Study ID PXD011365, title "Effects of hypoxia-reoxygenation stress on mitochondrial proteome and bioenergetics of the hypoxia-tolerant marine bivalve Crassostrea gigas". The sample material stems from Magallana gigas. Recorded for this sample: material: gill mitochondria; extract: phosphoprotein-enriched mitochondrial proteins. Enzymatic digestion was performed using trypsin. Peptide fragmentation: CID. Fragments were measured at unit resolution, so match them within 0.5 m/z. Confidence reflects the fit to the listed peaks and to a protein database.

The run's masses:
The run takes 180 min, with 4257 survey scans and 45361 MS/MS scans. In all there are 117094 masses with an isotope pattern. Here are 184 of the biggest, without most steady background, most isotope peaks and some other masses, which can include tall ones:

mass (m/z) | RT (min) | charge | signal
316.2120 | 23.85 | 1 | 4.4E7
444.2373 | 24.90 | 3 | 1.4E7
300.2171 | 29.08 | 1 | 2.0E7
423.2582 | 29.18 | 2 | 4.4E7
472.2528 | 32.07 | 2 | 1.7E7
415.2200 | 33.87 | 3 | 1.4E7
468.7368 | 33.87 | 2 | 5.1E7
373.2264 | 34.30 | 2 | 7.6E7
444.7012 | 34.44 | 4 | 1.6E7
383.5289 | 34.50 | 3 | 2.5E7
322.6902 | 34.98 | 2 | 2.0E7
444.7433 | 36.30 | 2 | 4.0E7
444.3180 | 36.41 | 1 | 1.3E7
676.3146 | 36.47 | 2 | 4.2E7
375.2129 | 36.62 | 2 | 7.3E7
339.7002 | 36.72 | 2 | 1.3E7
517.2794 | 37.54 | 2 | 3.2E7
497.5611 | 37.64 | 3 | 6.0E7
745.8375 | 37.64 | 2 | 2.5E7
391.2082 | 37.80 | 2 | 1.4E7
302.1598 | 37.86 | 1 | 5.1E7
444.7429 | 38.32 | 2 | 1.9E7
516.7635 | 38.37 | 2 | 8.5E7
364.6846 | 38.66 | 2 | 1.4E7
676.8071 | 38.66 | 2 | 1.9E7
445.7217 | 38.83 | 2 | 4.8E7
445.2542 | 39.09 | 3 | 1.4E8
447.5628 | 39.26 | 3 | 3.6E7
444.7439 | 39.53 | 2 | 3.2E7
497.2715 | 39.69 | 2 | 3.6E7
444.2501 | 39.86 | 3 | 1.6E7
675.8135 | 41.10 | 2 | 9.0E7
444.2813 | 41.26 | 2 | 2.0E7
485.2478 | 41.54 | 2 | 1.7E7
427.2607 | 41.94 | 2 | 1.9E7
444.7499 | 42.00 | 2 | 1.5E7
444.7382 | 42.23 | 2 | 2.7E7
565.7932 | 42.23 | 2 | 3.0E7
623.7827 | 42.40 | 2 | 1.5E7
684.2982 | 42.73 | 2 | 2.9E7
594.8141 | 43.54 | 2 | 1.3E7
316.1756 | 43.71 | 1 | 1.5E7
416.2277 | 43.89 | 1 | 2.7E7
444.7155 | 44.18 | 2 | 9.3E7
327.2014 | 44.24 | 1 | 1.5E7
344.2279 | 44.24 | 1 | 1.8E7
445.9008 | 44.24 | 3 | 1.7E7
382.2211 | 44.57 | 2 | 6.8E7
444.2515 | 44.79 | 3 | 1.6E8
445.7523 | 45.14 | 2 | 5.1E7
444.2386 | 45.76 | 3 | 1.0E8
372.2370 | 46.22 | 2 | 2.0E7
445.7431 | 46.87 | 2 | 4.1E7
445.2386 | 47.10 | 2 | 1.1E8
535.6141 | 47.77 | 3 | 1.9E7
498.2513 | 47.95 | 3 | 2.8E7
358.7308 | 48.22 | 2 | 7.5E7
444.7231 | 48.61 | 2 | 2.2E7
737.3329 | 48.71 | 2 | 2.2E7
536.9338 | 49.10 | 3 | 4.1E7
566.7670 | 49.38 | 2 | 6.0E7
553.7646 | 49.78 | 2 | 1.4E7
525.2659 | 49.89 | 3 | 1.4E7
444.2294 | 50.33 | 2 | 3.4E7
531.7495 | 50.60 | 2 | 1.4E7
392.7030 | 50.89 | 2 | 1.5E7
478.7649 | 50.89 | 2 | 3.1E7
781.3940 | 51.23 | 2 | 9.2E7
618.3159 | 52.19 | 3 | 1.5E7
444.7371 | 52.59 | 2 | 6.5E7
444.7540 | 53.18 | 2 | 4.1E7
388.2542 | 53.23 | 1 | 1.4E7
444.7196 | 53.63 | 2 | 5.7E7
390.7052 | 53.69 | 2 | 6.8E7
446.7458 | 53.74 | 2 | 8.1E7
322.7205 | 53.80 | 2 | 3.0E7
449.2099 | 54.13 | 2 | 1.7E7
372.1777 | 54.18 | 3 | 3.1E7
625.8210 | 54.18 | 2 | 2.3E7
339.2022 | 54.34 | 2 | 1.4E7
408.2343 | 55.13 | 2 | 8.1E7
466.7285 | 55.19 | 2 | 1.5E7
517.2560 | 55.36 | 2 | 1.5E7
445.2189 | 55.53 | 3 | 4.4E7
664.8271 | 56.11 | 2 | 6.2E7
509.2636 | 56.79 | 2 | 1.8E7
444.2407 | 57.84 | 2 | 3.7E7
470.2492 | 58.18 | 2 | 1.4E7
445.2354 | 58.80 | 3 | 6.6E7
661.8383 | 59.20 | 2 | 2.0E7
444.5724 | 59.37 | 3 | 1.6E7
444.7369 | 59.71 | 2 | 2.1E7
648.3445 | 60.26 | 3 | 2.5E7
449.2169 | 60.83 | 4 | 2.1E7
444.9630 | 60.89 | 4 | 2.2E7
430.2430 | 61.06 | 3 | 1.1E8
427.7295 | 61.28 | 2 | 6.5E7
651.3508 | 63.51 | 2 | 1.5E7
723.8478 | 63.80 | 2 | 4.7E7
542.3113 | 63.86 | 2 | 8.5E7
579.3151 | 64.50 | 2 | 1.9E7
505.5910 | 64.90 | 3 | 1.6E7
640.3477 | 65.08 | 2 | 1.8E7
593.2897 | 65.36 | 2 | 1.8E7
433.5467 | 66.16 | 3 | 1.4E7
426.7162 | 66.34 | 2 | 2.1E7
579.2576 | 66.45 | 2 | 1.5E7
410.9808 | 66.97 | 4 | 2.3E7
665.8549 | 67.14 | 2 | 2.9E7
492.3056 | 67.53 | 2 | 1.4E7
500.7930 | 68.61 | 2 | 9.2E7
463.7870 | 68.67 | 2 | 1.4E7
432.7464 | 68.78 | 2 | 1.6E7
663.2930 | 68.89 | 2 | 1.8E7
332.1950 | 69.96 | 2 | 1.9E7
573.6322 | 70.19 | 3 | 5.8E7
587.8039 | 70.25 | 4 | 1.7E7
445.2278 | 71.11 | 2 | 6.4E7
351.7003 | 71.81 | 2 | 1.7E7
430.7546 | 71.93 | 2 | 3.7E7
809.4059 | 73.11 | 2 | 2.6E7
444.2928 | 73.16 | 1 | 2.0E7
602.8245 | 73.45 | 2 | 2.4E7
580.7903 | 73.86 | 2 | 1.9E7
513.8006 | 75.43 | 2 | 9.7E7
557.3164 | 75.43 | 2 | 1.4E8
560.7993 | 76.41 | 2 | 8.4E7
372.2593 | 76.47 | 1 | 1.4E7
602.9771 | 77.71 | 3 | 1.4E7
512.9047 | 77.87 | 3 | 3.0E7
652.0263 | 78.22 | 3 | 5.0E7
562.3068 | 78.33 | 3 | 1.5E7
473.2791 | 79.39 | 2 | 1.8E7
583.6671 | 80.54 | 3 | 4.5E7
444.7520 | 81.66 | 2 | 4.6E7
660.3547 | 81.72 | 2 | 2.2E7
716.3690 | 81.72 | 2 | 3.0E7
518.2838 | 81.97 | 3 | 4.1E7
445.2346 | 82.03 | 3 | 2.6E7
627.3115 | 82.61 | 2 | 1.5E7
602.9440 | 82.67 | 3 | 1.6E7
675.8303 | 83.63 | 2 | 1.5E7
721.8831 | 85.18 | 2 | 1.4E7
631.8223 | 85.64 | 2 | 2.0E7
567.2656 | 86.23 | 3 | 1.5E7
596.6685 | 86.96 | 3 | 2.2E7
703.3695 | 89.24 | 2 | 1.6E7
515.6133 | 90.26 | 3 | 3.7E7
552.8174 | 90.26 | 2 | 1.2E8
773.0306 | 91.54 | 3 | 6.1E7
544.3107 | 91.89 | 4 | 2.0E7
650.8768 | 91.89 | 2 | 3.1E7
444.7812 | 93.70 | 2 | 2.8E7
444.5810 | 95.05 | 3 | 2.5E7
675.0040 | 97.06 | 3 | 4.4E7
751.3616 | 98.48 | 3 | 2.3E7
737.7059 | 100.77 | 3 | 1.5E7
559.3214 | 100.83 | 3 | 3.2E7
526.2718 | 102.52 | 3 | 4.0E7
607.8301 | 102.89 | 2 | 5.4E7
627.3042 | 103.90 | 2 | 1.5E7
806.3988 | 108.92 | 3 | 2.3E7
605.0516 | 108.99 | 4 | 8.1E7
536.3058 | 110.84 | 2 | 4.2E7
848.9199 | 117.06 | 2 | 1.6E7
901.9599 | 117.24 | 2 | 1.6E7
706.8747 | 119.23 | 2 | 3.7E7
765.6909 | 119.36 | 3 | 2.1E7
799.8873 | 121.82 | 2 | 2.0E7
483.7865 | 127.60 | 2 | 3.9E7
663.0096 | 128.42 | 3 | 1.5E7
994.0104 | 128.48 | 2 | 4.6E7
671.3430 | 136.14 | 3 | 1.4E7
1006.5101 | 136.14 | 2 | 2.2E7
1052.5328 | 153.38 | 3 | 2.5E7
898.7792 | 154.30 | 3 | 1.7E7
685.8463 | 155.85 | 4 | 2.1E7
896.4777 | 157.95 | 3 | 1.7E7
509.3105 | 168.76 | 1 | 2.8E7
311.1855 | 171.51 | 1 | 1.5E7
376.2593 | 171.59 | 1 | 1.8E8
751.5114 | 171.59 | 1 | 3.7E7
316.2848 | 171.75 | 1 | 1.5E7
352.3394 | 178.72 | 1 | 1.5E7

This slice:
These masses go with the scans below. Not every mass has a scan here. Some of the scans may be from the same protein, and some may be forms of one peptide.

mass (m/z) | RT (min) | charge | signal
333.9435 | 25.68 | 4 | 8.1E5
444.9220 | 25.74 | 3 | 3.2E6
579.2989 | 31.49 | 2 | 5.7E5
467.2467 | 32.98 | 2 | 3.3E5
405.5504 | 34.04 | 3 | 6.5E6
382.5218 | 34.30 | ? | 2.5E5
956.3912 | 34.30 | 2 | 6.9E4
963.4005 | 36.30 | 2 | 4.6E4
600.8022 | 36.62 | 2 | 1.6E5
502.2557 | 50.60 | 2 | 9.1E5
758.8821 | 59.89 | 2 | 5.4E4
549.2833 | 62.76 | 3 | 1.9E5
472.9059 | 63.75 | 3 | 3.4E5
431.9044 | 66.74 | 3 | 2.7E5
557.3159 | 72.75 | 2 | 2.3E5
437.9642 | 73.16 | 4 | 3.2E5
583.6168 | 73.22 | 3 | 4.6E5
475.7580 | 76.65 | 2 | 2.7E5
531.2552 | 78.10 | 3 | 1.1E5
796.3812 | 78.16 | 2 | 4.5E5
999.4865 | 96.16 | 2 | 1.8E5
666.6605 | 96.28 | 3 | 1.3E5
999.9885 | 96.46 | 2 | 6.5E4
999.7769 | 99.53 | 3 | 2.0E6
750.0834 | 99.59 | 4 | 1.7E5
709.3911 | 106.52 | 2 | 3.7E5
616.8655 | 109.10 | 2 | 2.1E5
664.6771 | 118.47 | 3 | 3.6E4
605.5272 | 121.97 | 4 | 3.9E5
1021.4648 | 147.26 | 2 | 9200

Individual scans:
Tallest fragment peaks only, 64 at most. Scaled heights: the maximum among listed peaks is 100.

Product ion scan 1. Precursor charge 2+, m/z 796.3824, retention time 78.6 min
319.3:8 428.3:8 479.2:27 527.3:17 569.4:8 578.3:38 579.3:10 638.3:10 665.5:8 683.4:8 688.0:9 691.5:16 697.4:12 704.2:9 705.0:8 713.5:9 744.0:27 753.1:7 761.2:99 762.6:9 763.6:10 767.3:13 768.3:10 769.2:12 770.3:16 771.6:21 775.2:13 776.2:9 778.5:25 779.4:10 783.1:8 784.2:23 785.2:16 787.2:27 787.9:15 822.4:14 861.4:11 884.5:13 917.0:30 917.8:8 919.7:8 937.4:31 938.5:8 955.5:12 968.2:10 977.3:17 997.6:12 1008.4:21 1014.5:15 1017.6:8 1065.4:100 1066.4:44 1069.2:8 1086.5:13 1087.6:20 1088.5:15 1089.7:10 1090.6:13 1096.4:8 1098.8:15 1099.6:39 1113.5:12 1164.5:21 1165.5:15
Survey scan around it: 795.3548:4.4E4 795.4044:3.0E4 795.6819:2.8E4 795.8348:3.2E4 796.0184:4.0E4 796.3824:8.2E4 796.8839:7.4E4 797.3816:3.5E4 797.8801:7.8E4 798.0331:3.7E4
Labelled peaks: 479.2 is y4+ | 578.3 is y5+ +V | 691.5 is y6+ +I | 822.4 is y7+ +M | 937.4 is y8+ +D | 1008.4 is y9+ +A | 1065.4 is y10+ +G | 1164.5 is y11+ +V | 428.3 is b4+ | 527.3 is b5+ +V | 770.3 is b8+ +GAD | 1014.5 is b10+ +MI | 1113.5 is b11+ +V | 638.3 is b7-NH3+ or y12-H2O++ | 579.3 is y5+ isotope | 938.5 is y8+ isotope | 1066.4 is y10+ isotope | 1165.5 is y11+ isotope
Assignment: IANEVGADMIVC[Carbamidomethyl]GSR
Estimated probability: 99%
Protein: UspA domain-containing protein (A0A8W8M2T9, Magallana gigas)

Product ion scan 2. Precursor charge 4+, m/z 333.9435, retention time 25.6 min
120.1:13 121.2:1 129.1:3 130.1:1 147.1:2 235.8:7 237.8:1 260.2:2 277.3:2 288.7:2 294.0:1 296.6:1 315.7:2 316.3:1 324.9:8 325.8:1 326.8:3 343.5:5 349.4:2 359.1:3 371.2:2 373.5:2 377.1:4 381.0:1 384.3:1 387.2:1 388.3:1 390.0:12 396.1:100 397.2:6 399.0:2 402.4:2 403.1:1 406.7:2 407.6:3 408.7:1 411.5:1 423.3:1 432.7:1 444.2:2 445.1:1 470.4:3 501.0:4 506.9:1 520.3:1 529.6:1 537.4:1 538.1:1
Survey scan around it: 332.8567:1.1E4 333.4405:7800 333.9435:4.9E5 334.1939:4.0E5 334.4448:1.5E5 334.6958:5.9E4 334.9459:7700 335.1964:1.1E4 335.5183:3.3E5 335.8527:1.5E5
Labelled peaks: 373.5 is y3+ +LLK | 470.4 is y4+ +P | 235.8 is y4++ | 343.5 is y6++ +SK | 501.0 is y9++ +GEE | 396.1 is y11+++ +GK | 324.9 is b6++ | 129.1 is y1-H2O+ | 390.0 is b4+ or y11-H2O+++ | 120.1 is F immonium
Assignment: FGKGEESKPLLK
Estimated probability: 99%
Protein: Uncharacterized protein (A0A8W8LS96, Magallana gigas)

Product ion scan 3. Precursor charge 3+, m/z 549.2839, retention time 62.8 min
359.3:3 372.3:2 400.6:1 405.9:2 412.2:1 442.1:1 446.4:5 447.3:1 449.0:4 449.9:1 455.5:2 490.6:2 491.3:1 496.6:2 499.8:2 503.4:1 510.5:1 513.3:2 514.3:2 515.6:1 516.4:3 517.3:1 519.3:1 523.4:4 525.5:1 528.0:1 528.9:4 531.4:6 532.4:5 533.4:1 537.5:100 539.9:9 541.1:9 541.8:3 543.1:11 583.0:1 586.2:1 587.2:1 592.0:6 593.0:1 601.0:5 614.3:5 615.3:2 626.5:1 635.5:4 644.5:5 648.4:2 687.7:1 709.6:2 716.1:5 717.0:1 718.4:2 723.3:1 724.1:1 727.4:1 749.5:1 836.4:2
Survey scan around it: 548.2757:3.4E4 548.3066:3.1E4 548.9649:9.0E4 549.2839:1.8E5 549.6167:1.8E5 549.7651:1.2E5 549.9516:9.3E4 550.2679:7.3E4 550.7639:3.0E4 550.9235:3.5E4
Labelled peaks: 359.3 is y3+ +SPR | 446.4 is y4+ +S | 648.4 is y6+ +TT | 499.8 is b8++ | 601.0 is b10++ +TT | 644.5 is b11++ +S | 541.1 is y10-H2O++ | 531.4 is b4-NH3+ | 447.3 is y4+ isotope
Assignment: FRPFYVSTTTSSPR
Estimated probability: 90%
Protein: VWFA domain-containing protein (A0A8W8MZW5, Magallana gigas)

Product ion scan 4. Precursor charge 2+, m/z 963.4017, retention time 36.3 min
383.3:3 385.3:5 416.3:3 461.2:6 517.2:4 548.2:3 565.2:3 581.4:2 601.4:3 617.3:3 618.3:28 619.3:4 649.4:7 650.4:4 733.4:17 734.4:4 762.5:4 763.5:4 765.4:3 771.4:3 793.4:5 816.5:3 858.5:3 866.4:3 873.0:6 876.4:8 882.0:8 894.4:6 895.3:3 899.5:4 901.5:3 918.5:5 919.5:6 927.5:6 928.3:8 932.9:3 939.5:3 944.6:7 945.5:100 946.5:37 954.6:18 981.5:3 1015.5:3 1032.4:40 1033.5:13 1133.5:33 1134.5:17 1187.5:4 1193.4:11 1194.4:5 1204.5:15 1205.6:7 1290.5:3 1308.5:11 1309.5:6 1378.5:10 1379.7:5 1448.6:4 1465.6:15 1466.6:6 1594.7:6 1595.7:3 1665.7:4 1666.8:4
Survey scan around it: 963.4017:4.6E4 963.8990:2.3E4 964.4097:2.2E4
Labelled peaks: 517.2 is y4+ | 618.3 is y5+ +T | 733.4 is y6+ +D | 945.5 is y8+ +PD | 1032.4 is y9+ +S | 1133.5 is y10+ +T | 1204.5 is y11+ +A | 1378.5 is y12+ +C[Propionamide] | 1465.6 is y13+ +S | 1594.7 is y14+ +E | 1665.7 is y15+ +A | 882.0 is y16++ +P | 461.2 is b4+ | 548.2 is b5+ +S | 793.4 is b7+ +C[Propionamide]A | 894.4 is b8+ +T | 981.5 is b9+ +S | 1193.4 is b11+ +PD | 1308.5 is b12+ +D | 385.3 is y3-H2O+ | 927.5 is y8-H2O+ | 928.3 is y8-NH3+ | 1015.5 is y9-NH3+ | 1187.5 is y11-NH3+ | 1448.6 is y13-NH3+ | 876.4 is b8-H2O+ | 1290.5 is b12-H2O+ | 765.4 is a7+ | 866.4 is a8+ | 954.6 is parent-H2O++ | 619.3 is y5+ isotope | 734.4 is y6+ isotope | 895.3 is b8+ isotope | 946.5 is y8+ isotope | 1033.5 is y9+ isotope | 1134.5 is y10+ isotope | 1194.4 is b11+ isotope | 1205.6 is y11+ isotope | 1309.5 is b12+ isotope | 1379.7 is y12+ isotope | 1466.6 is y13+ isotope | 1595.7 is y14+ isotope | 1666.8 is y15+ isotope
Assignment: YPAESC[Propionamide]ATSPDDTNNNR
Estimated probability: 90%
Protein: BTB and MATH domain-containing protein 38 (CGI_10024555, K1R8J7, Magallana gigas)

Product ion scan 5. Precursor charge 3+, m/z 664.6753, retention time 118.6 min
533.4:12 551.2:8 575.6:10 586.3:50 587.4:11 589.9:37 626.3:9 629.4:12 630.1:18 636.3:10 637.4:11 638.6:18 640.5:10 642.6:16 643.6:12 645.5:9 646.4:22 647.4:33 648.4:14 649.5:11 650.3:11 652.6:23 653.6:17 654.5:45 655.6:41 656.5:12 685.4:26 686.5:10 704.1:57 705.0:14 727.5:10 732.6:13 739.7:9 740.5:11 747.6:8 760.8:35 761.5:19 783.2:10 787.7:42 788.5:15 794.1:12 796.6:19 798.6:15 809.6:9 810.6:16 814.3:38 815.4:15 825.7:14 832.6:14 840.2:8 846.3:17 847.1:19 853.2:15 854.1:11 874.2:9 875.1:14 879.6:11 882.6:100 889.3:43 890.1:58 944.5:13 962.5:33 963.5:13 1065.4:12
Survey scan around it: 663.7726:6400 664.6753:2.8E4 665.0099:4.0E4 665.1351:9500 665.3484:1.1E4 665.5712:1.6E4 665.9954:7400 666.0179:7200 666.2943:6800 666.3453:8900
Labelled peaks: 586.3 is y6+ | 685.4 is y7+ +V | 814.3 is y8+ +E | 882.6 is y17++ | 1065.4 is b10+ | 533.4 is b10++ | 589.9 is b11++ +I | 654.5 is b12++ +E | 704.1 is b13++ +V | 732.6 is b14++ +G | 875.1 is b17++ +DIG | 587.4 is y6+ isotope | 686.5 is y7+ isotope | 815.4 is y8+ isotope
Assignment: DLETHMPLAGIEVGDIGPK
Estimated probability: 99%
Protein: Acyl-coenzyme A oxidase (A0A8W8NDH2, Magallana gigas)

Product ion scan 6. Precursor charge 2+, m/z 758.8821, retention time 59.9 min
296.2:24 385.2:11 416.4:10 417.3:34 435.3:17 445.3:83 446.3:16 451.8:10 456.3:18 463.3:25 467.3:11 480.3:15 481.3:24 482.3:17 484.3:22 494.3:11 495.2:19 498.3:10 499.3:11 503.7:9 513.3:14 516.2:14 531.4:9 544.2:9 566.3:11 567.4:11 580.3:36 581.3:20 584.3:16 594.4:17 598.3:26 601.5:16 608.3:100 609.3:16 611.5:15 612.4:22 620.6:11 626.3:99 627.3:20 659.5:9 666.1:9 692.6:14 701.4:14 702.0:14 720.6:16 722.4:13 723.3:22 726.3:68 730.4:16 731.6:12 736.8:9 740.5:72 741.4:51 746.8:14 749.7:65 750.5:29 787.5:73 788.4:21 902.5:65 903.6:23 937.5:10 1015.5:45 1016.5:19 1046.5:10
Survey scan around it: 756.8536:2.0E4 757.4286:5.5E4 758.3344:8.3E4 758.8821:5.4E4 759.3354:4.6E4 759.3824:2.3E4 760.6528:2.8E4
Labelled peaks: 416.4 is y3+ +QLR | 531.4 is y4+ +D | 659.5 is y5+ +K | 787.5 is y7+ +GA | 902.5 is y8+ +N[Deamidated] | 451.8 is y8++ | 1015.5 is y9+ +L | 601.5 is y11++ +SV | 666.1 is y12++ +E | 701.4 is y13++ +A | 513.3 is y4-H2O+ | 484.3 is b5-H2O+ | 730.4 is y6+ or b7+ | 749.7 is parent-H2O++ | 788.4 is y7+ isotope | 903.6 is y8+ isotope | 1016.5 is y9+ isotope
Assignment: DAESVLN[Deamidated]GAKDQLR
Estimated probability: 95%
Protein: Uncharacterized protein (A0A8W8LS96, Magallana gigas)

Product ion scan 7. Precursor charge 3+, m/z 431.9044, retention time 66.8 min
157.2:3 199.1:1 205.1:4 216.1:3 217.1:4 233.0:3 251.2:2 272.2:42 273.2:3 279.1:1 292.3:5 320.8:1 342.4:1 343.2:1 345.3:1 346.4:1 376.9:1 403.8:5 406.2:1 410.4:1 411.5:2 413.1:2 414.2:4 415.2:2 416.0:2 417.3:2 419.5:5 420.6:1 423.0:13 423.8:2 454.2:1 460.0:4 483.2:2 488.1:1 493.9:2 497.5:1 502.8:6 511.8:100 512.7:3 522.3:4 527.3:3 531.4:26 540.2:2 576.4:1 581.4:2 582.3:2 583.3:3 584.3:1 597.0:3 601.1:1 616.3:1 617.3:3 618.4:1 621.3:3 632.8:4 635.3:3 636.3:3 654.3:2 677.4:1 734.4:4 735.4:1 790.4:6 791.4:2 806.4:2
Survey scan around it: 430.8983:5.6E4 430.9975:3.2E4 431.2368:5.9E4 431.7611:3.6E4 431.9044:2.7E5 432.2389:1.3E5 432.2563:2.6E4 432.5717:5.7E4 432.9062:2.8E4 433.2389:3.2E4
Labelled peaks: 272.2 is y2+ +PR | 531.4 is y9++ | 597.0 is y10++ +M | 233.0 is b2+ +TM | 483.2 is b4+ +LH | 806.4 is b7+ +PLL | 403.8 is b7++ | 511.8 is b9++ +TD | 157.2 is y1-H2O+ | 205.1 is a2+
Assignment: TMLHPLLTDPR
Estimated probability: 99%
Protein: VWFA domain-containing protein (A0A8W8MZW5, Magallana gigas)

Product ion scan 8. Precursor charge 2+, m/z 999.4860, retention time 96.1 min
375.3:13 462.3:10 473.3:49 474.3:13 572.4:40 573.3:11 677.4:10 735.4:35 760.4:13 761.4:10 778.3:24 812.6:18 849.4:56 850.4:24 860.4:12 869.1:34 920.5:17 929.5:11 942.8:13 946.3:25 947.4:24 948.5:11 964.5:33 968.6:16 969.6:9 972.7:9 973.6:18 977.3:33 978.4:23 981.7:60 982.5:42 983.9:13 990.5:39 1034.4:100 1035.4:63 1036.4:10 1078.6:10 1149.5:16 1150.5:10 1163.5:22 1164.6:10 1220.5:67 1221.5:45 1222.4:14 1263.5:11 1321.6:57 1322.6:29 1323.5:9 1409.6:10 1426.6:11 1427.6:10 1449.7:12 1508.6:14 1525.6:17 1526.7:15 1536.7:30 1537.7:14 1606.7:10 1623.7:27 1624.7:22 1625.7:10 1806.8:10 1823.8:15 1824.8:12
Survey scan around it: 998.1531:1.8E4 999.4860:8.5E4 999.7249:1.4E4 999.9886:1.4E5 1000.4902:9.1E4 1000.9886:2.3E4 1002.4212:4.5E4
Labelled peaks: 473.3 is y4+ | 572.4 is y5+ +V | 735.4 is y6+ +Y | 849.4 is y7+ +N | 920.5 is y8+ +A | 977.3 is y9+ +G | 1034.4 is y10+ +G | 1163.5 is y11+ +E | 1220.5 is y12+ +G | 1321.6 is y13+ +T | 1449.7 is y14+ +Q | 1536.7 is y15+ +S | 1623.7 is y16+ +S | 812.6 is y16++ | 869.1 is y17++ +L | 677.4 is b6+ | 778.3 is b7+ +T | 964.5 is b9+ +GE | 1078.6 is b11+ +GG | 1149.5 is b12+ +A | 1263.5 is b13+ +N | 1426.6 is b14+ +Y | 1525.6 is b15+ +V | 1823.8 is b18+ +NAL | 1606.7 is y16-NH3+ | 760.4 is b7-H2O+ | 946.3 is b9-H2O+ | 1409.6 is b14-NH3+ | 1508.6 is b15-NH3+ | 1806.8 is b18-NH3+ | 990.5 is parent-H2O++ | 474.3 is y4+ isotope | 573.3 is y5+ isotope | 850.4 is y7+ isotope | 978.4 is y9+ isotope | 1035.4 is y10+ isotope | 1150.5 is b12+ isotope | 1164.6 is y11+ isotope | 1221.5 is y12+ isotope | 1322.6 is y13+ isotope | 1427.6 is b14+ isotope | 1526.7 is b15+ isotope | 1537.7 is y15+ isotope | 1624.7 is y16+ isotope | 1824.8 is b18+ isotope
Assignment: NFLSSQTGEGGANYVNALR
Estimated probability: 99%
Protein: VWFA domain-containing protein (A0A8W8MZW5, Magallana gigas)

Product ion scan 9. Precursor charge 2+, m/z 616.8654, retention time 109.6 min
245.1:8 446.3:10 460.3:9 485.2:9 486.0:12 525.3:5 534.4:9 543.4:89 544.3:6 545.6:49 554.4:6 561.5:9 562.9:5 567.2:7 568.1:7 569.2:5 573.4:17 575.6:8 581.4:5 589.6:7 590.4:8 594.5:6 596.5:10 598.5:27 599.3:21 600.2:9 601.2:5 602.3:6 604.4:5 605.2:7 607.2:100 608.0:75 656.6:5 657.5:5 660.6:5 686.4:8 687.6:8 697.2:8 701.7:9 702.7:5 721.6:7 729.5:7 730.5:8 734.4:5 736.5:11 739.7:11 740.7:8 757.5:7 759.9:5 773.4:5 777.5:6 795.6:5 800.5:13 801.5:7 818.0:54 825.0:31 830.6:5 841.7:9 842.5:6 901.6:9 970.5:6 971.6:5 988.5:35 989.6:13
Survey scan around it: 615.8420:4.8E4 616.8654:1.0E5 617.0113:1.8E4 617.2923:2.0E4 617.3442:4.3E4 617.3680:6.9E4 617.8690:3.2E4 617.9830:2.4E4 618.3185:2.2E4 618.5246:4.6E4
Labelled peaks: 460.3 is y4+ | 573.4 is y5+ +L | 686.4 is y6+ +I | 800.5 is y7+ +N | 901.6 is y8+ +T | 988.5 is y9+ +S | 543.4 is y10++ +P | 245.1 is b2+ +FP | 773.4 is b7+ | 970.5 is y9-H2O+ | 534.4 is y10-H2O++ | 801.5 is y7+ isotope | 989.6 is y9+ isotope
Assignment: FPSTNILTVLK
Estimated probability: 70%
Other contenders: FPSTNLLTVLK (confidence 30%)
Protein: VWFA domain-containing protein (A0A8W8MZW5, Magallana gigas)

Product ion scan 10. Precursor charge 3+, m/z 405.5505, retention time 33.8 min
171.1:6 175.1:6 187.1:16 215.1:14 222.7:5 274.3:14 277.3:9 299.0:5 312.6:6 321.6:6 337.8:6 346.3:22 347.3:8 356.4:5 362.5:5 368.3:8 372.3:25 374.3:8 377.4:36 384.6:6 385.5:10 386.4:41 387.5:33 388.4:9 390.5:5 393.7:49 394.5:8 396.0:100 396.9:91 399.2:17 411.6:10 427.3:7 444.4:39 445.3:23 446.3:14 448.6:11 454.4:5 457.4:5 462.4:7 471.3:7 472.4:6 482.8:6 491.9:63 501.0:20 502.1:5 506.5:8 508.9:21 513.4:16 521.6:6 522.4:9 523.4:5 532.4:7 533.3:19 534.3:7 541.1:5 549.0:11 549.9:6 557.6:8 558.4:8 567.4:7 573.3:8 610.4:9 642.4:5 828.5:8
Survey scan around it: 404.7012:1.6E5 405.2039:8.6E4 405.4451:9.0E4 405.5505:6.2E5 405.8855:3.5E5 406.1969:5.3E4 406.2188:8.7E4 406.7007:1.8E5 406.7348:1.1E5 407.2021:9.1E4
Labelled peaks: none
Assignment: none found

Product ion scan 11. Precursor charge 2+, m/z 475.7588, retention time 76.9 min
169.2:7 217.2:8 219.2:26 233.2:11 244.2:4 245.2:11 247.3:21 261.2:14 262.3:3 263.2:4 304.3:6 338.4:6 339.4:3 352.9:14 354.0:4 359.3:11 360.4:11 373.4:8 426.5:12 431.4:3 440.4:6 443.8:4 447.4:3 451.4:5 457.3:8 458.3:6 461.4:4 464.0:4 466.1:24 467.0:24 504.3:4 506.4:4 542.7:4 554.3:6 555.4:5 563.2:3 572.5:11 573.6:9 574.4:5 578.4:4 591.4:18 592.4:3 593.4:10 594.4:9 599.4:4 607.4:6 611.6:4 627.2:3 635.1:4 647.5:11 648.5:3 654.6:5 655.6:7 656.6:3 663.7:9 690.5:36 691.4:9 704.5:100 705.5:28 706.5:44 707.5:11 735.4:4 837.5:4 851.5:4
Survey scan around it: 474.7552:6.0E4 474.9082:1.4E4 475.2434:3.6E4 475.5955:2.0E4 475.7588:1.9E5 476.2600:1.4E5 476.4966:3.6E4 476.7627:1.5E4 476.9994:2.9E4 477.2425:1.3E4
Labelled peaks: 451.4 is y3+ +FER | 704.5 is y6+ +GPV | 352.9 is y6++ | 851.5 is y7+ +F | 426.5 is y7++ | 247.3 is b2+ +VF | 219.2 is a2+ | 647.5 is y5+ or b6+ | 705.5 is y6+ isotope
Assignment: VFGPVFER
Estimated probability: 50%
Other contenders: FLVSMPTR (confidence 5%)
Protein: DnaJ homolog subfamily C member 2 (A0A8W8LXF9, Magallana gigas), if the peptide is right

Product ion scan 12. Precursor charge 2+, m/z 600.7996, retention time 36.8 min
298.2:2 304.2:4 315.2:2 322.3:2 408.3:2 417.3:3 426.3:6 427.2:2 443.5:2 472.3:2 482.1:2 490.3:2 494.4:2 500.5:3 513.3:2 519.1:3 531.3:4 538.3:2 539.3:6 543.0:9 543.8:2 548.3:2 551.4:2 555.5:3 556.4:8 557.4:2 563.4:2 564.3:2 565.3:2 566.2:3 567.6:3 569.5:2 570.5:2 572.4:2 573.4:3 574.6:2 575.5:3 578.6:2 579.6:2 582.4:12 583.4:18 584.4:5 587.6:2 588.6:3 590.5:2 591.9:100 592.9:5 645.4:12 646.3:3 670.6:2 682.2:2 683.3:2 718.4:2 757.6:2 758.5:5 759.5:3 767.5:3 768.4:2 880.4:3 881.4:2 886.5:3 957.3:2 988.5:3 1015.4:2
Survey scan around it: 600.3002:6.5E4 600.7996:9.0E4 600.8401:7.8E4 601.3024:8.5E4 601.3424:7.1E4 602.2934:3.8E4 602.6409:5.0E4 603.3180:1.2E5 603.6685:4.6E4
Labelled peaks: 304.2 is y2+ +ER | 417.3 is y3+ +I | 531.3 is y4+ +N | 645.4 is y5+ +N | 758.5 is y6+ +L | 886.5 is y7+ +Q | 315.2 is b3+ +QGE | 556.4 is b5+ +QL | 426.3 is b4-NH3+ | 539.3 is b5-NH3+ | 767.5 is b7-NH3+ | 880.4 is b8-NH3+ | 591.9 is parent-H2O++ | 427.2 is b4-NH3+ isotope | 557.4 is b5+ isotope | 646.3 is y5+ isotope | 759.5 is y6+ isotope | 768.4 is b7-NH3+ isotope | 881.4 is b8-NH3+ isotope
Assignment: QGEQLNNIER
Estimated probability: 99%
Protein: Synaptosomal-associated protein 29 (CGI_10010920, K1QBK7, Magallana gigas)

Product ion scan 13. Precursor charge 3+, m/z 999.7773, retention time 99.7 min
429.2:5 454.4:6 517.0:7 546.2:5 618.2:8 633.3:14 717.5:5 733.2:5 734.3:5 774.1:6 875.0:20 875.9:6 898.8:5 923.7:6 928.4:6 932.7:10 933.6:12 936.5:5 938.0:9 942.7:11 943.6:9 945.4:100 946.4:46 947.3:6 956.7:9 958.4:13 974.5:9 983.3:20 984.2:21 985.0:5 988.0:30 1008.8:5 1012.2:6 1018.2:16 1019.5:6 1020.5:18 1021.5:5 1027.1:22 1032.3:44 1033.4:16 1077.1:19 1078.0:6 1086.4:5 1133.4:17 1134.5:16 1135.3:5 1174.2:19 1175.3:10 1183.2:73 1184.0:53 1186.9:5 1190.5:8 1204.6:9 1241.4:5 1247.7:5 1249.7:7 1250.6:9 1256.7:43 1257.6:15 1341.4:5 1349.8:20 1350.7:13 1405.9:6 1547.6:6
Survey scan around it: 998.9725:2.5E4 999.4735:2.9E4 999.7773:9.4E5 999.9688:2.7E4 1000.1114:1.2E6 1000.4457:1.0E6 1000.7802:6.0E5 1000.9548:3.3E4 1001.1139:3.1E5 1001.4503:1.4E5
Against scan 4, the neutral mass is about 1071.52 Da heavier. Shared peaks include scan 4's y5+, y6+, y8+, y9+, y10+ and y11+.
Labelled peaks: 618.2 is y5+ | 733.2 is y6+ +D | 945.4 is y8+ +PD | 1032.3 is y9+ +S | 1133.4 is y10+ +T | 1204.6 is y11+ +A | 875.0 is y16++ | 956.7 is y17++ +Y | 1020.5 is y18++ +K | 1077.1 is y19++ +I | 1183.2 is y21++ +PD | 1256.7 is y22++ +F | 1349.8 is y24++ +GE | 633.3 is b6+ | 958.4 is b9+ +PDI | 1086.4 is b10+ +K | 1249.7 is b11+ +Y | 774.1 is b14++ +PAE | 932.7 is b17++ +SC[Carbamidomethyl]A | 983.3 is b18++ +T | 1027.1 is b19++ +S | 1190.5 is b22++ +PDD | 928.4 is y8-NH3+ | 717.5 is y13-H2O++ | 1174.2 is y21-H2O++ | 1247.7 is y22-H2O++ | 974.5 is b18-H2O++ | 1018.2 is b19-H2O++ | 946.4 is y8+ isotope | 1033.4 is y9+ isotope
Assignment: GIEGEFPDIKYPAESC[Carbamidomethyl]ATSPDDTNNNR
Estimated probability: 99%
Protein: BTB and MATH domain-containing protein 38 (CGI_10024555, K1R8J7, Magallana gigas)

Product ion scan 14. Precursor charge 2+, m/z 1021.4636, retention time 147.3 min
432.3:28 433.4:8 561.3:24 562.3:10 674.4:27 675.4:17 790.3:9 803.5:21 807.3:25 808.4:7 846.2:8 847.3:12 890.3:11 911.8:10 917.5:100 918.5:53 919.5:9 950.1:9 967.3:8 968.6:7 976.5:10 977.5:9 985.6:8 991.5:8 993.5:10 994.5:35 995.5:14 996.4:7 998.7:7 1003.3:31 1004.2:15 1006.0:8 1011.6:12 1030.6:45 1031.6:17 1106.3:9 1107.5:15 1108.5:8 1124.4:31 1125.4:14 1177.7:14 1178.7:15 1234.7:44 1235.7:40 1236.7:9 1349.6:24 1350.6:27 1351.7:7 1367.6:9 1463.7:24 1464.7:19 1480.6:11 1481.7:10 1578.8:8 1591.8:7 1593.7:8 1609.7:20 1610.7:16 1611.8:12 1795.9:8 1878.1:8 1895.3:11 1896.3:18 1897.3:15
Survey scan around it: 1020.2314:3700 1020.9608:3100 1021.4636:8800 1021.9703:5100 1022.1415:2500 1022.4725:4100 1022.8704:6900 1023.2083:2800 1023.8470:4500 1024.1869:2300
Labelled peaks: 432.3 is y3+ +WVK | 561.3 is y4+ +E | 674.4 is y5+ +L | 803.5 is y6+ +E | 917.5 is y7+ +N | 1030.6 is y8+ +I | 1177.7 is y9+ +F | 1234.7 is y10+ +G | 1463.7 is y12+ +ND | 1578.8 is y13+ +D | 985.6 is y16++ +FDE | 807.3 is b7+ | 1124.4 is b10+ +GFI | 1367.6 is b12+ +NE | 1480.6 is b13+ +L | 1609.7 is b14+ +E | 976.5 is y16-H2O++ | 790.3 is b7-NH3+ | 846.2 is b8-H2O+ | 847.3 is b8-NH3+ | 993.5 is b9-H2O+ | 1107.5 is b10-NH3+ | 1350.6 is b12-NH3+ | 1591.8 is b14-H2O+ | 1349.6 is y11+ or b12-H2O+ | 433.4 is y3+ isotope | 562.3 is y4+ isotope | 808.4 is b7+ isotope | 918.5 is y7+ isotope | 1031.6 is y8+ isotope | 1108.5 is b10-NH3+ isotope | 1125.4 is b10+ isotope | 1235.7 is y10+ isotope | 1351.7 is b12-NH3+ isotope | 1464.7 is y12+ isotope | 1481.7 is b13+ isotope | 1610.7 is b14+ isotope
Assignment: AFDEDNDGFINELEWVK as its M+1 isotope
Estimated probability: 99%
Protein: EF-hand domain-containing protein (A0A8W8MIZ7, Magallana gigas)

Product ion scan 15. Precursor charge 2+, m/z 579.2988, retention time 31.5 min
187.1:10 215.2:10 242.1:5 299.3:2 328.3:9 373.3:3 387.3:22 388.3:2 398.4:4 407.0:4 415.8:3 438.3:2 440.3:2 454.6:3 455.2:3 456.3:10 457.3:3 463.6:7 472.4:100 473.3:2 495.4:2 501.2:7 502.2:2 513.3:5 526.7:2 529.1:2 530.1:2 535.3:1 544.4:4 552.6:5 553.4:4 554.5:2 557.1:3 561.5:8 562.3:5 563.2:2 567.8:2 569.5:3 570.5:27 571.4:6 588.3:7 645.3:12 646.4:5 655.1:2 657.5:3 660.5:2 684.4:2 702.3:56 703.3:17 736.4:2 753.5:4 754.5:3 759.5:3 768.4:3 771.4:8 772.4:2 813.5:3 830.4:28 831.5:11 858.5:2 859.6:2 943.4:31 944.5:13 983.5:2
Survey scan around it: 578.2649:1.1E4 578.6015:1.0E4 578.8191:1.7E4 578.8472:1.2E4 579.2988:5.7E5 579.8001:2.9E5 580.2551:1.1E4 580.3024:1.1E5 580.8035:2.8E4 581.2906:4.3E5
Labelled peaks: 387.3 is y3+ +PDR | 501.2 is y4+ +N | 588.3 is y5+ +S | 645.3 is y6+ +G | 702.3 is y7+ +G | 830.4 is y8+ +Q | 415.8 is y8++ | 943.4 is y9+ +L | 472.4 is y9++ | 215.2 is b2+ +TI | 328.3 is b3+ +L | 456.3 is b4+ +Q | 513.3 is b5+ +G | 657.5 is b7+ +GS | 771.4 is b8+ +N | 983.5 is b10+ +PD | 813.5 is y8-NH3+ | 495.4 is b5-H2O+ | 753.5 is b8-H2O+ | 187.1 is a2+ | 570.5 is parent-H2O++ | 388.3 is y3+ isotope | 457.3 is b4+ isotope | 502.2 is y4+ isotope | 646.4 is y6+ isotope | 703.3 is y7+ isotope | 772.4 is b8+ isotope | 831.5 is y8+ isotope | 944.5 is y9+ isotope
Assignment: TILQGGSNPDR
Estimated probability: 99%
Protein: VWFA domain-containing protein (A0A8W8MZW5, Magallana gigas)

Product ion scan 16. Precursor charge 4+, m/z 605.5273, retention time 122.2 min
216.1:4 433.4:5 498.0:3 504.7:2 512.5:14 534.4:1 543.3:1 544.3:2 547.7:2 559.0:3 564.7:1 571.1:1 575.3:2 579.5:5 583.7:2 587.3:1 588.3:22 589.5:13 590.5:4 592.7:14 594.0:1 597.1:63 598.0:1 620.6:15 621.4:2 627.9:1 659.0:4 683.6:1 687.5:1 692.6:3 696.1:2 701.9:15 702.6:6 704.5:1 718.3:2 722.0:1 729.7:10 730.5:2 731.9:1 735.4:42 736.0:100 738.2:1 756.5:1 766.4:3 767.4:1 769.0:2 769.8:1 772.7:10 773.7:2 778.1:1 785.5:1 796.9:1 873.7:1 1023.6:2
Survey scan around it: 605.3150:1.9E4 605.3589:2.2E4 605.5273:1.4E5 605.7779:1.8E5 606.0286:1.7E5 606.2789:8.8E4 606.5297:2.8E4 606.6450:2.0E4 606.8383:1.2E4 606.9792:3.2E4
Labelled peaks: 433.4 is y6++ | 498.0 is y7++ +E | 692.6 is y10++ +EME | 559.0 is y12+++ +YK | 620.6 is y14+++ +IA | 701.9 is y16+++ +ED | 735.4 is y17+++ +T | 216.1 is b2+ +SQ
Assignment: SQTEDIAYKEMEEFWDKNR
Estimated probability: 99%
Protein: Succinate dehydrogenase cytochrome b560 subunit, mitochondrial (A0A8W8LDZ1, Magallana gigas)

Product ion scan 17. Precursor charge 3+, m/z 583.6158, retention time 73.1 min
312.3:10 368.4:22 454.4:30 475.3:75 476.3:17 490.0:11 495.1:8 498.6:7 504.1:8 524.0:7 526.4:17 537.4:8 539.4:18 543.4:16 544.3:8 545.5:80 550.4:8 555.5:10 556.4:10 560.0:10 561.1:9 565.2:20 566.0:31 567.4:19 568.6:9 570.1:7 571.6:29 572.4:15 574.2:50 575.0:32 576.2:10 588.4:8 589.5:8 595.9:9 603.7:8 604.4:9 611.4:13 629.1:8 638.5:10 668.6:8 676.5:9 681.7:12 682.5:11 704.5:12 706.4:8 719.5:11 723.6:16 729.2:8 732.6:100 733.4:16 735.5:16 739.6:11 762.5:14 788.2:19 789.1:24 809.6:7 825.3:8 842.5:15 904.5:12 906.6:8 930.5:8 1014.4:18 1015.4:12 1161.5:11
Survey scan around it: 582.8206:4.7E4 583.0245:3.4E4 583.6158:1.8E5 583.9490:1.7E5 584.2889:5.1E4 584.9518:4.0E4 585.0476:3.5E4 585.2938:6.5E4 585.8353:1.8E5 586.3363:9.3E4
Labelled peaks: 312.3 is y2+ +HR | 475.3 is y3+ +Y | 588.4 is y4+ +L | 735.5 is y5+ +F | 368.4 is y5++ | 454.4 is y7++ +GD | 555.5 is y9++ +SD | 732.6 is y12++ +TRP | 789.1 is y13++ +L | 545.5 is y14+++ +G | 543.4 is b5+ | 842.5 is b8+ +PSD | 1014.4 is b10+ +GD | 1161.5 is b11+ +F | 719.5 is b13++ +LY | 788.2 is b14++ +H | 498.6 is b10-H2O++ | 476.3 is y3+ isotope | 1015.4 is b10+ isotope
Assignment: DGLTRPSDGDFLYHR
Estimated probability: 99%
Protein: VWFA domain-containing protein (A0A8W8MZW5, Magallana gigas)

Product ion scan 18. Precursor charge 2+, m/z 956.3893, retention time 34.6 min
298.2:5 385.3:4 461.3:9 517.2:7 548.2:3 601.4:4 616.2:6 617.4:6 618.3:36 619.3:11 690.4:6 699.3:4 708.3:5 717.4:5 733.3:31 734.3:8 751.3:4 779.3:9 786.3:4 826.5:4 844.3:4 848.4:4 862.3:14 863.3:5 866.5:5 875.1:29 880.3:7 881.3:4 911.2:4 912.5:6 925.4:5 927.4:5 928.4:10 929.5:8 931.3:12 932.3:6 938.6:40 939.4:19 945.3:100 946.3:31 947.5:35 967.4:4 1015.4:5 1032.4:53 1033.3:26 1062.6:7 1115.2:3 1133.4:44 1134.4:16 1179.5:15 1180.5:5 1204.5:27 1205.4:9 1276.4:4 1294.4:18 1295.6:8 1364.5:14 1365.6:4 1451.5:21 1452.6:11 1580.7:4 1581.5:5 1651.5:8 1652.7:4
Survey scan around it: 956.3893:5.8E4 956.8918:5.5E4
Compared with scan 4, the neutral mass is about 14.02 Da lighter. The peaks in common include that scan's b5+, y4+, y5+, y6+, y8+, y9+, y10+ and y11+. Moved by the same mass: that scan's b7+ to 779.3, b8+ to 880.3, b9+ to 967.4, b11+ to 1179.5, b12+ to 1294.4.
Labelled peaks: 517.2 is y4+ | 618.3 is y5+ +T | 733.3 is y6+ +D | 848.4 is y7+ +D | 945.3 is y8+ +P | 1032.4 is y9+ +S | 1133.4 is y10+ +T | 1204.5 is y11+ +A | 1364.5 is y12+ +C[Carbamidomethyl] | 1451.5 is y13+ +S | 1580.7 is y14+ +E | 1651.5 is y15+ +A | 826.5 is y15++ | 875.1 is y16++ +P | 461.3 is b4+ | 548.2 is b5+ +S | 708.3 is b6+ +C[Carbamidomethyl] | 779.3 is b7+ +A | 880.3 is b8+ +T | 967.4 is b9+ +S | 1179.5 is b11+ +PD | 1294.4 is b12+ +D | 385.3 is y3-H2O+ | 601.4 is y5-NH3+ | 927.4 is y8-H2O+ | 928.4 is y8-NH3+ | 1015.4 is y9-NH3+ | 717.4 is y13-H2O++ | 862.3 is b8-H2O+ | 1276.4 is b12-H2O+ | 751.3 is a7+ | 947.5 is parent-H2O++ | 619.3 is y5+ isotope | 734.3 is y6+ isotope | 881.3 is b8+ isotope | 946.3 is y8+ isotope | 1033.3 is y9+ isotope | 1134.4 is y10+ isotope | 1180.5 is b11+ isotope | 1205.4 is y11+ isotope | 1295.6 is b12+ isotope | 1365.6 is y12+ isotope | 1452.6 is y13+ isotope | 1581.5 is y14+ isotope | 1652.7 is y15+ isotope
Assignment: YPAESC[Carbamidomethyl]ATSPDDTNNNR
Estimated probability: 99%
Protein: BTB and MATH domain-containing protein 38 (CGI_10024555, K1R8J7, Magallana gigas)

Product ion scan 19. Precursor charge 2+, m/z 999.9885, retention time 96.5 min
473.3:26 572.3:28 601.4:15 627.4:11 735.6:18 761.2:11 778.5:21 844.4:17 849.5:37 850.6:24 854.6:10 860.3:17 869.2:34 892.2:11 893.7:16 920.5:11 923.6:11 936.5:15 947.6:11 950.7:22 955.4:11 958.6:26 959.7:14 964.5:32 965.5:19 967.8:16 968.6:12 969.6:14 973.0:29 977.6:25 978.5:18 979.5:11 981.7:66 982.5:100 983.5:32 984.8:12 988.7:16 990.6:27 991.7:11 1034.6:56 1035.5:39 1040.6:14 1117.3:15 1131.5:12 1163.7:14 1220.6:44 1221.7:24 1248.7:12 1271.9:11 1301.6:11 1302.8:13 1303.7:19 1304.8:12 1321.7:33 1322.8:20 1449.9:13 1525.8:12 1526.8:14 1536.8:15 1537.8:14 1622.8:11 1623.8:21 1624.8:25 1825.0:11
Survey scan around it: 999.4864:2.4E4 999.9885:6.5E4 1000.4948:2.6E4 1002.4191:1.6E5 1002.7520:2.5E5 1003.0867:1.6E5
Labelled peaks: 473.3 is y4+ | 572.3 is y5+ +V | 735.6 is y6+ +Y | 849.5 is y7+ +N | 920.5 is y8+ +A | 977.6 is y9+ +G | 1034.6 is y10+ +G | 1163.7 is y11+ +E | 1220.6 is y12+ +G | 1321.7 is y13+ +T | 1449.9 is y14+ +Q | 1536.8 is y15+ +S | 1623.8 is y16+ +S | 869.2 is y17++ +L | 778.5 is b7+ | 964.5 is b9+ +GE | 1525.8 is b15+ | 1303.7 is y13-H2O+ | 1131.5 is b12-H2O+ | 1622.8 is b16-NH3+ | 936.5 is a9+ | 990.6 is parent-H2O++ | 850.6 is y7+ isotope | 965.5 is b9+ isotope | 978.5 is y9+ isotope | 1035.5 is y10+ isotope | 1221.7 is y12+ isotope | 1304.8 is y13-H2O+ isotope | 1322.8 is y13+ isotope | 1526.8 is b15+ isotope | 1537.8 is y15+ isotope | 1624.8 is y16+ isotope
Assignment: NFLSSQTGEGGANYVNALR as its M+1 isotope
Estimated probability: 99%
Protein: VWFA domain-containing protein (A0A8W8MZW5, Magallana gigas)

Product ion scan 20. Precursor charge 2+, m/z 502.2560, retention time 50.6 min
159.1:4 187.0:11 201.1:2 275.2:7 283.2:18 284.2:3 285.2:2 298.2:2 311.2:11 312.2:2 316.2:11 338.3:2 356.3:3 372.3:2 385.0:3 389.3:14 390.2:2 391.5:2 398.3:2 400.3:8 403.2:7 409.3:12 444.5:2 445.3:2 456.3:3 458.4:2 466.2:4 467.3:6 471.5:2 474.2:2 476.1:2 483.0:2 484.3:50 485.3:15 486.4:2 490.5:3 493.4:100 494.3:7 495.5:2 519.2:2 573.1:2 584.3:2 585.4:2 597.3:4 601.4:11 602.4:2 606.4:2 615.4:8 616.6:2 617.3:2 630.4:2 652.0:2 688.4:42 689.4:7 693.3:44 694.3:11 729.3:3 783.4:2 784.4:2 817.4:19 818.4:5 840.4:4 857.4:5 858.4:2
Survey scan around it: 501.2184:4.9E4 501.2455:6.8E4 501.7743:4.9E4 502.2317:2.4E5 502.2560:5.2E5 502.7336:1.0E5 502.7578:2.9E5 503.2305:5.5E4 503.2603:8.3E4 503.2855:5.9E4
Labelled peaks: 275.2 is y3+ +GAK | 389.3 is y4+ +N | 601.4 is y6+ +VL | 688.4 is y7+ +S | 817.4 is y8+ +E | 409.3 is y8++ | 187.0 is b2+ +DA | 316.2 is b3+ +E | 403.2 is b4+ +S | 615.4 is b6+ +VL | 729.3 is b7+ +N | 857.4 is b9+ +GA | 597.3 is b6-H2O+ | 840.4 is b9-NH3+ | 159.1 is a2+ | 484.3 is b5-H2O+ or y5-H2O+ | 493.4 is parent-H2O++ | 390.2 is y4+ isotope | 602.4 is y6+ isotope | 616.6 is b6+ isotope | 689.4 is y7+ isotope | 818.4 is y8+ isotope | 858.4 is b9+ isotope
Assignment: DAESVLNGAK
Estimated probability: 99%
Protein: Uncharacterized protein (A0A8W8LS96, Magallana gigas)

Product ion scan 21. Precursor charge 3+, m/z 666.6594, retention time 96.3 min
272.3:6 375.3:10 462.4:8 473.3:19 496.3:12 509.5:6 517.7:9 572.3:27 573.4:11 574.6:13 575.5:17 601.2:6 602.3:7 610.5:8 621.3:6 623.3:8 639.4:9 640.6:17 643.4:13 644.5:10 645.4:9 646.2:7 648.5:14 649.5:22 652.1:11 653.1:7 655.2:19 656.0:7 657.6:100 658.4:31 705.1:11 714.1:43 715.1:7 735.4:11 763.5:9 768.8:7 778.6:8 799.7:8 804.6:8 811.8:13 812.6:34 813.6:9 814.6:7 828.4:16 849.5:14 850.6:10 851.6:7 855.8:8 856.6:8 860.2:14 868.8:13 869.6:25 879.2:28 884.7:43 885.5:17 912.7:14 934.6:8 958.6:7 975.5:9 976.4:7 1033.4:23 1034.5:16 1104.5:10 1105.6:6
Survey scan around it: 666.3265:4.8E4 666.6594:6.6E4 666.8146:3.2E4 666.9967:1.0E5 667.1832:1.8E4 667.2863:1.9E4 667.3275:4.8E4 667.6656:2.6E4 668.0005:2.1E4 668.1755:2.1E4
Same neutral mass as scan 8, at another charge and at about the same time. Recurring here: that scan's y4+, y5+, y6+, y7+, y16++ and y17++.
Labelled peaks: 473.3 is y4+ | 572.3 is y5+ +V | 735.4 is y6+ +Y | 849.5 is y7+ +N | 517.7 is y10++ +GGA | 768.8 is y15++ | 812.6 is y16++ +S | 868.8 is y17++ +L | 375.3 is b3+ +NFL | 462.4 is b4+ +S | 575.5 is b12++ | 714.1 is b14++ +NY | 763.5 is b15++ +V | 855.8 is b17++ +NA | 912.7 is b18++ +L | 623.3 is b13-H2O++ | 573.4 is y5+ isotope
Assignment: NFLSSQTGEGGANYVNALR
Estimated probability: 99%
Protein: VWFA domain-containing protein (A0A8W8MZW5, Magallana gigas)

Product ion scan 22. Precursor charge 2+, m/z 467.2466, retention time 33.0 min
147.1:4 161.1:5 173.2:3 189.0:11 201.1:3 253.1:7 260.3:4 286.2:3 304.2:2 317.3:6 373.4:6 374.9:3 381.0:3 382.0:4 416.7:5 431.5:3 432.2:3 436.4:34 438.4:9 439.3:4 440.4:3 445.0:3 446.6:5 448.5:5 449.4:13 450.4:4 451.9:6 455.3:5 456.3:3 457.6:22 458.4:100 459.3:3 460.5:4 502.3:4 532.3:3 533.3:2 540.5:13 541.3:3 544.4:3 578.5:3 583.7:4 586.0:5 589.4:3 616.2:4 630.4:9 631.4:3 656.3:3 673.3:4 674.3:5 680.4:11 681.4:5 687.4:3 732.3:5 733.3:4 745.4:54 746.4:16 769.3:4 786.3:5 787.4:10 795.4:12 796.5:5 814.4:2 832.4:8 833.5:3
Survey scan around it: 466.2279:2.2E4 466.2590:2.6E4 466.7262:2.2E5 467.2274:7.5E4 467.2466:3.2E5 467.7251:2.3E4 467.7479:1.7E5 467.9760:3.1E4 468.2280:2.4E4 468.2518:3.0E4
Labelled peaks: 147.1 is y1+ +K | 260.3 is y2+ +L | 502.3 is y4+ +EL | 630.4 is y5+ +Q | 745.4 is y6+ +D | 832.4 is y7+ +S | 189.0 is b2+ +TS | 304.2 is b3+ +D | 432.2 is b4+ +Q | 674.3 is b6+ +EL | 787.4 is b7+ +L | 814.4 is y7-H2O+ | 286.2 is b3-H2O+ | 656.3 is b6-H2O+ | 769.3 is b7-H2O+ | 161.1 is a2+ | 458.4 is parent-H2O++ | 631.4 is y5+ isotope | 746.4 is y6+ isotope | 833.5 is y7+ isotope
Assignment: TSDQELLK
Estimated probability: 99%
Protein: VWFA domain-containing protein (A0A8W8MZW5, Magallana gigas)

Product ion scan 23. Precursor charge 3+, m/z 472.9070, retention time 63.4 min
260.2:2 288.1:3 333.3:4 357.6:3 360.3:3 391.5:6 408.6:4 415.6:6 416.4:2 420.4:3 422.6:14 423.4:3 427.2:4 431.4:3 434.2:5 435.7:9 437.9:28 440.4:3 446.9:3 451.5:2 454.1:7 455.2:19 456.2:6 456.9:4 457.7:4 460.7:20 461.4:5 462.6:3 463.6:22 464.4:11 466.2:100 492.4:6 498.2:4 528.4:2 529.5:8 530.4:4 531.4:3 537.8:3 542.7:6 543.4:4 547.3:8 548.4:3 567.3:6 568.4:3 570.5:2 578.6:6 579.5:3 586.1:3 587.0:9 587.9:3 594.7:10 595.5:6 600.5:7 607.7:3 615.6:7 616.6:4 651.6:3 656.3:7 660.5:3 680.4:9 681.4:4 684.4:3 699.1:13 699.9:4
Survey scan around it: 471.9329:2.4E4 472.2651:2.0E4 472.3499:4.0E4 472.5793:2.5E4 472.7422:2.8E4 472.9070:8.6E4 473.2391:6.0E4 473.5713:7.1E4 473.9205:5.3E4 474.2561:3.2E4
Labelled peaks: none
Assignment: none found

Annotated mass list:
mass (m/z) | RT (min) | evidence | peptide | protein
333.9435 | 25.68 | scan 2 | FGKGEESKPLLK | Uncharacterized protein (A0A8W8LS96)
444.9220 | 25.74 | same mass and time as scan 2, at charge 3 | FGKGEESKPLLK | Uncharacterized protein (A0A8W8LS96)
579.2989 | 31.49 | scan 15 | TILQGGSNPDR | VWFA domain-containing protein (A0A8W8MZW5)
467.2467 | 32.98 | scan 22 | TSDQELLK | VWFA domain-containing protein (A0A8W8MZW5)
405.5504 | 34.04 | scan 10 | no label | -
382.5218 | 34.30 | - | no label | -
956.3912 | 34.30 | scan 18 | YPAESC[Carbamidomethyl]ATSPDDTNNNR | BTB and MATH domain-containing protein 38 (K1R8J7)
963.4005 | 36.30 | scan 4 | YPAESC[Propionamide]ATSPDDTNNNR | BTB and MATH domain-containing protein 38 (K1R8J7)
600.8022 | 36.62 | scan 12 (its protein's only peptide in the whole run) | QGEQLNNIER | Synaptosomal-associated protein 29 (K1QBK7) (rests on one peptide)
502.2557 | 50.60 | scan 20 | DAESVLNGAK | Uncharacterized protein (A0A8W8LS96)
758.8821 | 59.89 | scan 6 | DAESVLN[Deamidated]GAKDQLR | Uncharacterized protein (A0A8W8LS96)
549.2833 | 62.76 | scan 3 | FRPFYVSTTTSSPR | VWFA domain-containing protein (A0A8W8MZW5)
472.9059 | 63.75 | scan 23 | no label | -
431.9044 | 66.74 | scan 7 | TMLHPLLTDPR | VWFA domain-containing protein (A0A8W8MZW5)
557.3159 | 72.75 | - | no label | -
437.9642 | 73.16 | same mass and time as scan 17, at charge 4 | DGLTRPSDGDFLYHR | VWFA domain-containing protein (A0A8W8MZW5)
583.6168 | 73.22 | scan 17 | DGLTRPSDGDFLYHR | VWFA domain-containing protein (A0A8W8MZW5)
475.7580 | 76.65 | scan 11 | VFGPVFER (only a guess) | DnaJ homolog subfamily C member 2 (A0A8W8LXF9), if the peptide is right
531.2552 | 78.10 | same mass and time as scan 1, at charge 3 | IANEVGADMIVC[Carbamidomethyl]GSR | UspA domain-containing protein (A0A8W8M2T9)
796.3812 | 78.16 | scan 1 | IANEVGADMIVC[Carbamidomethyl]GSR | UspA domain-containing protein (A0A8W8M2T9)
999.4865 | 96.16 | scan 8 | NFLSSQTGEGGANYVNALR | VWFA domain-containing protein (A0A8W8MZW5)
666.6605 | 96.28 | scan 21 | NFLSSQTGEGGANYVNALR | VWFA domain-containing protein (A0A8W8MZW5)
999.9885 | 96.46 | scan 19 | NFLSSQTGEGGANYVNALR as its M+1 isotope | VWFA domain-containing protein (A0A8W8MZW5)
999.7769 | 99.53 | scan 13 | GIEGEFPDIKYPAESC[Carbamidomethyl]ATSPDDTNNNR | BTB and MATH domain-containing protein 38 (K1R8J7)
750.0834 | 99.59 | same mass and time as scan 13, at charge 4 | GIEGEFPDIKYPAESC[Carbamidomethyl]ATSPDDTNNNR | BTB and MATH domain-containing protein 38 (K1R8J7)
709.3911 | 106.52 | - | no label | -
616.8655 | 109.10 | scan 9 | FPSTNILTVLK (I or L uncertain) | VWFA domain-containing protein (A0A8W8MZW5)
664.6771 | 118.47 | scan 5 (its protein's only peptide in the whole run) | DLETHMPLAGIEVGDIGPK | Acyl-coenzyme A oxidase (A0A8W8NDH2) (rests on one peptide)
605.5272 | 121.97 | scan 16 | SQTEDIAYKEMEEFWDKNR | Succinate dehydrogenase cytochrome b560 subunit, mitochondrial (A0A8W8LDZ1)
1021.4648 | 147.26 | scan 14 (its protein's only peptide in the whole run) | AFDEDNDGFINELEWVK as its M+1 isotope | EF-hand domain-containing protein (A0A8W8MIZ7) (rests on one peptide)

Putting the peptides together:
- Scans 2, 6 and 20: 3 peptides of Uncharacterized protein (A0A8W8LS96, Magallana gigas). These scans cover residues 107-120 and 264-275 of its 275 residues.
- Scans 3, 7, 8, 9, 15, 17, 19, 21 and 22: 7 peptides of VWFA domain-containing protein (A0A8W8MZW5, Magallana gigas). These scans cover residues 162-172, 210-223, 293-311, 370-377, 492-502, 593-607 and 764-774 of its 1122 residues.
- Scans 4, 13 and 18: 2 peptides of BTB and MATH domain-containing protein 38 (CGI_10024555, K1R8J7, Magallana gigas). These scans cover residues 27-53 of its 329 residues.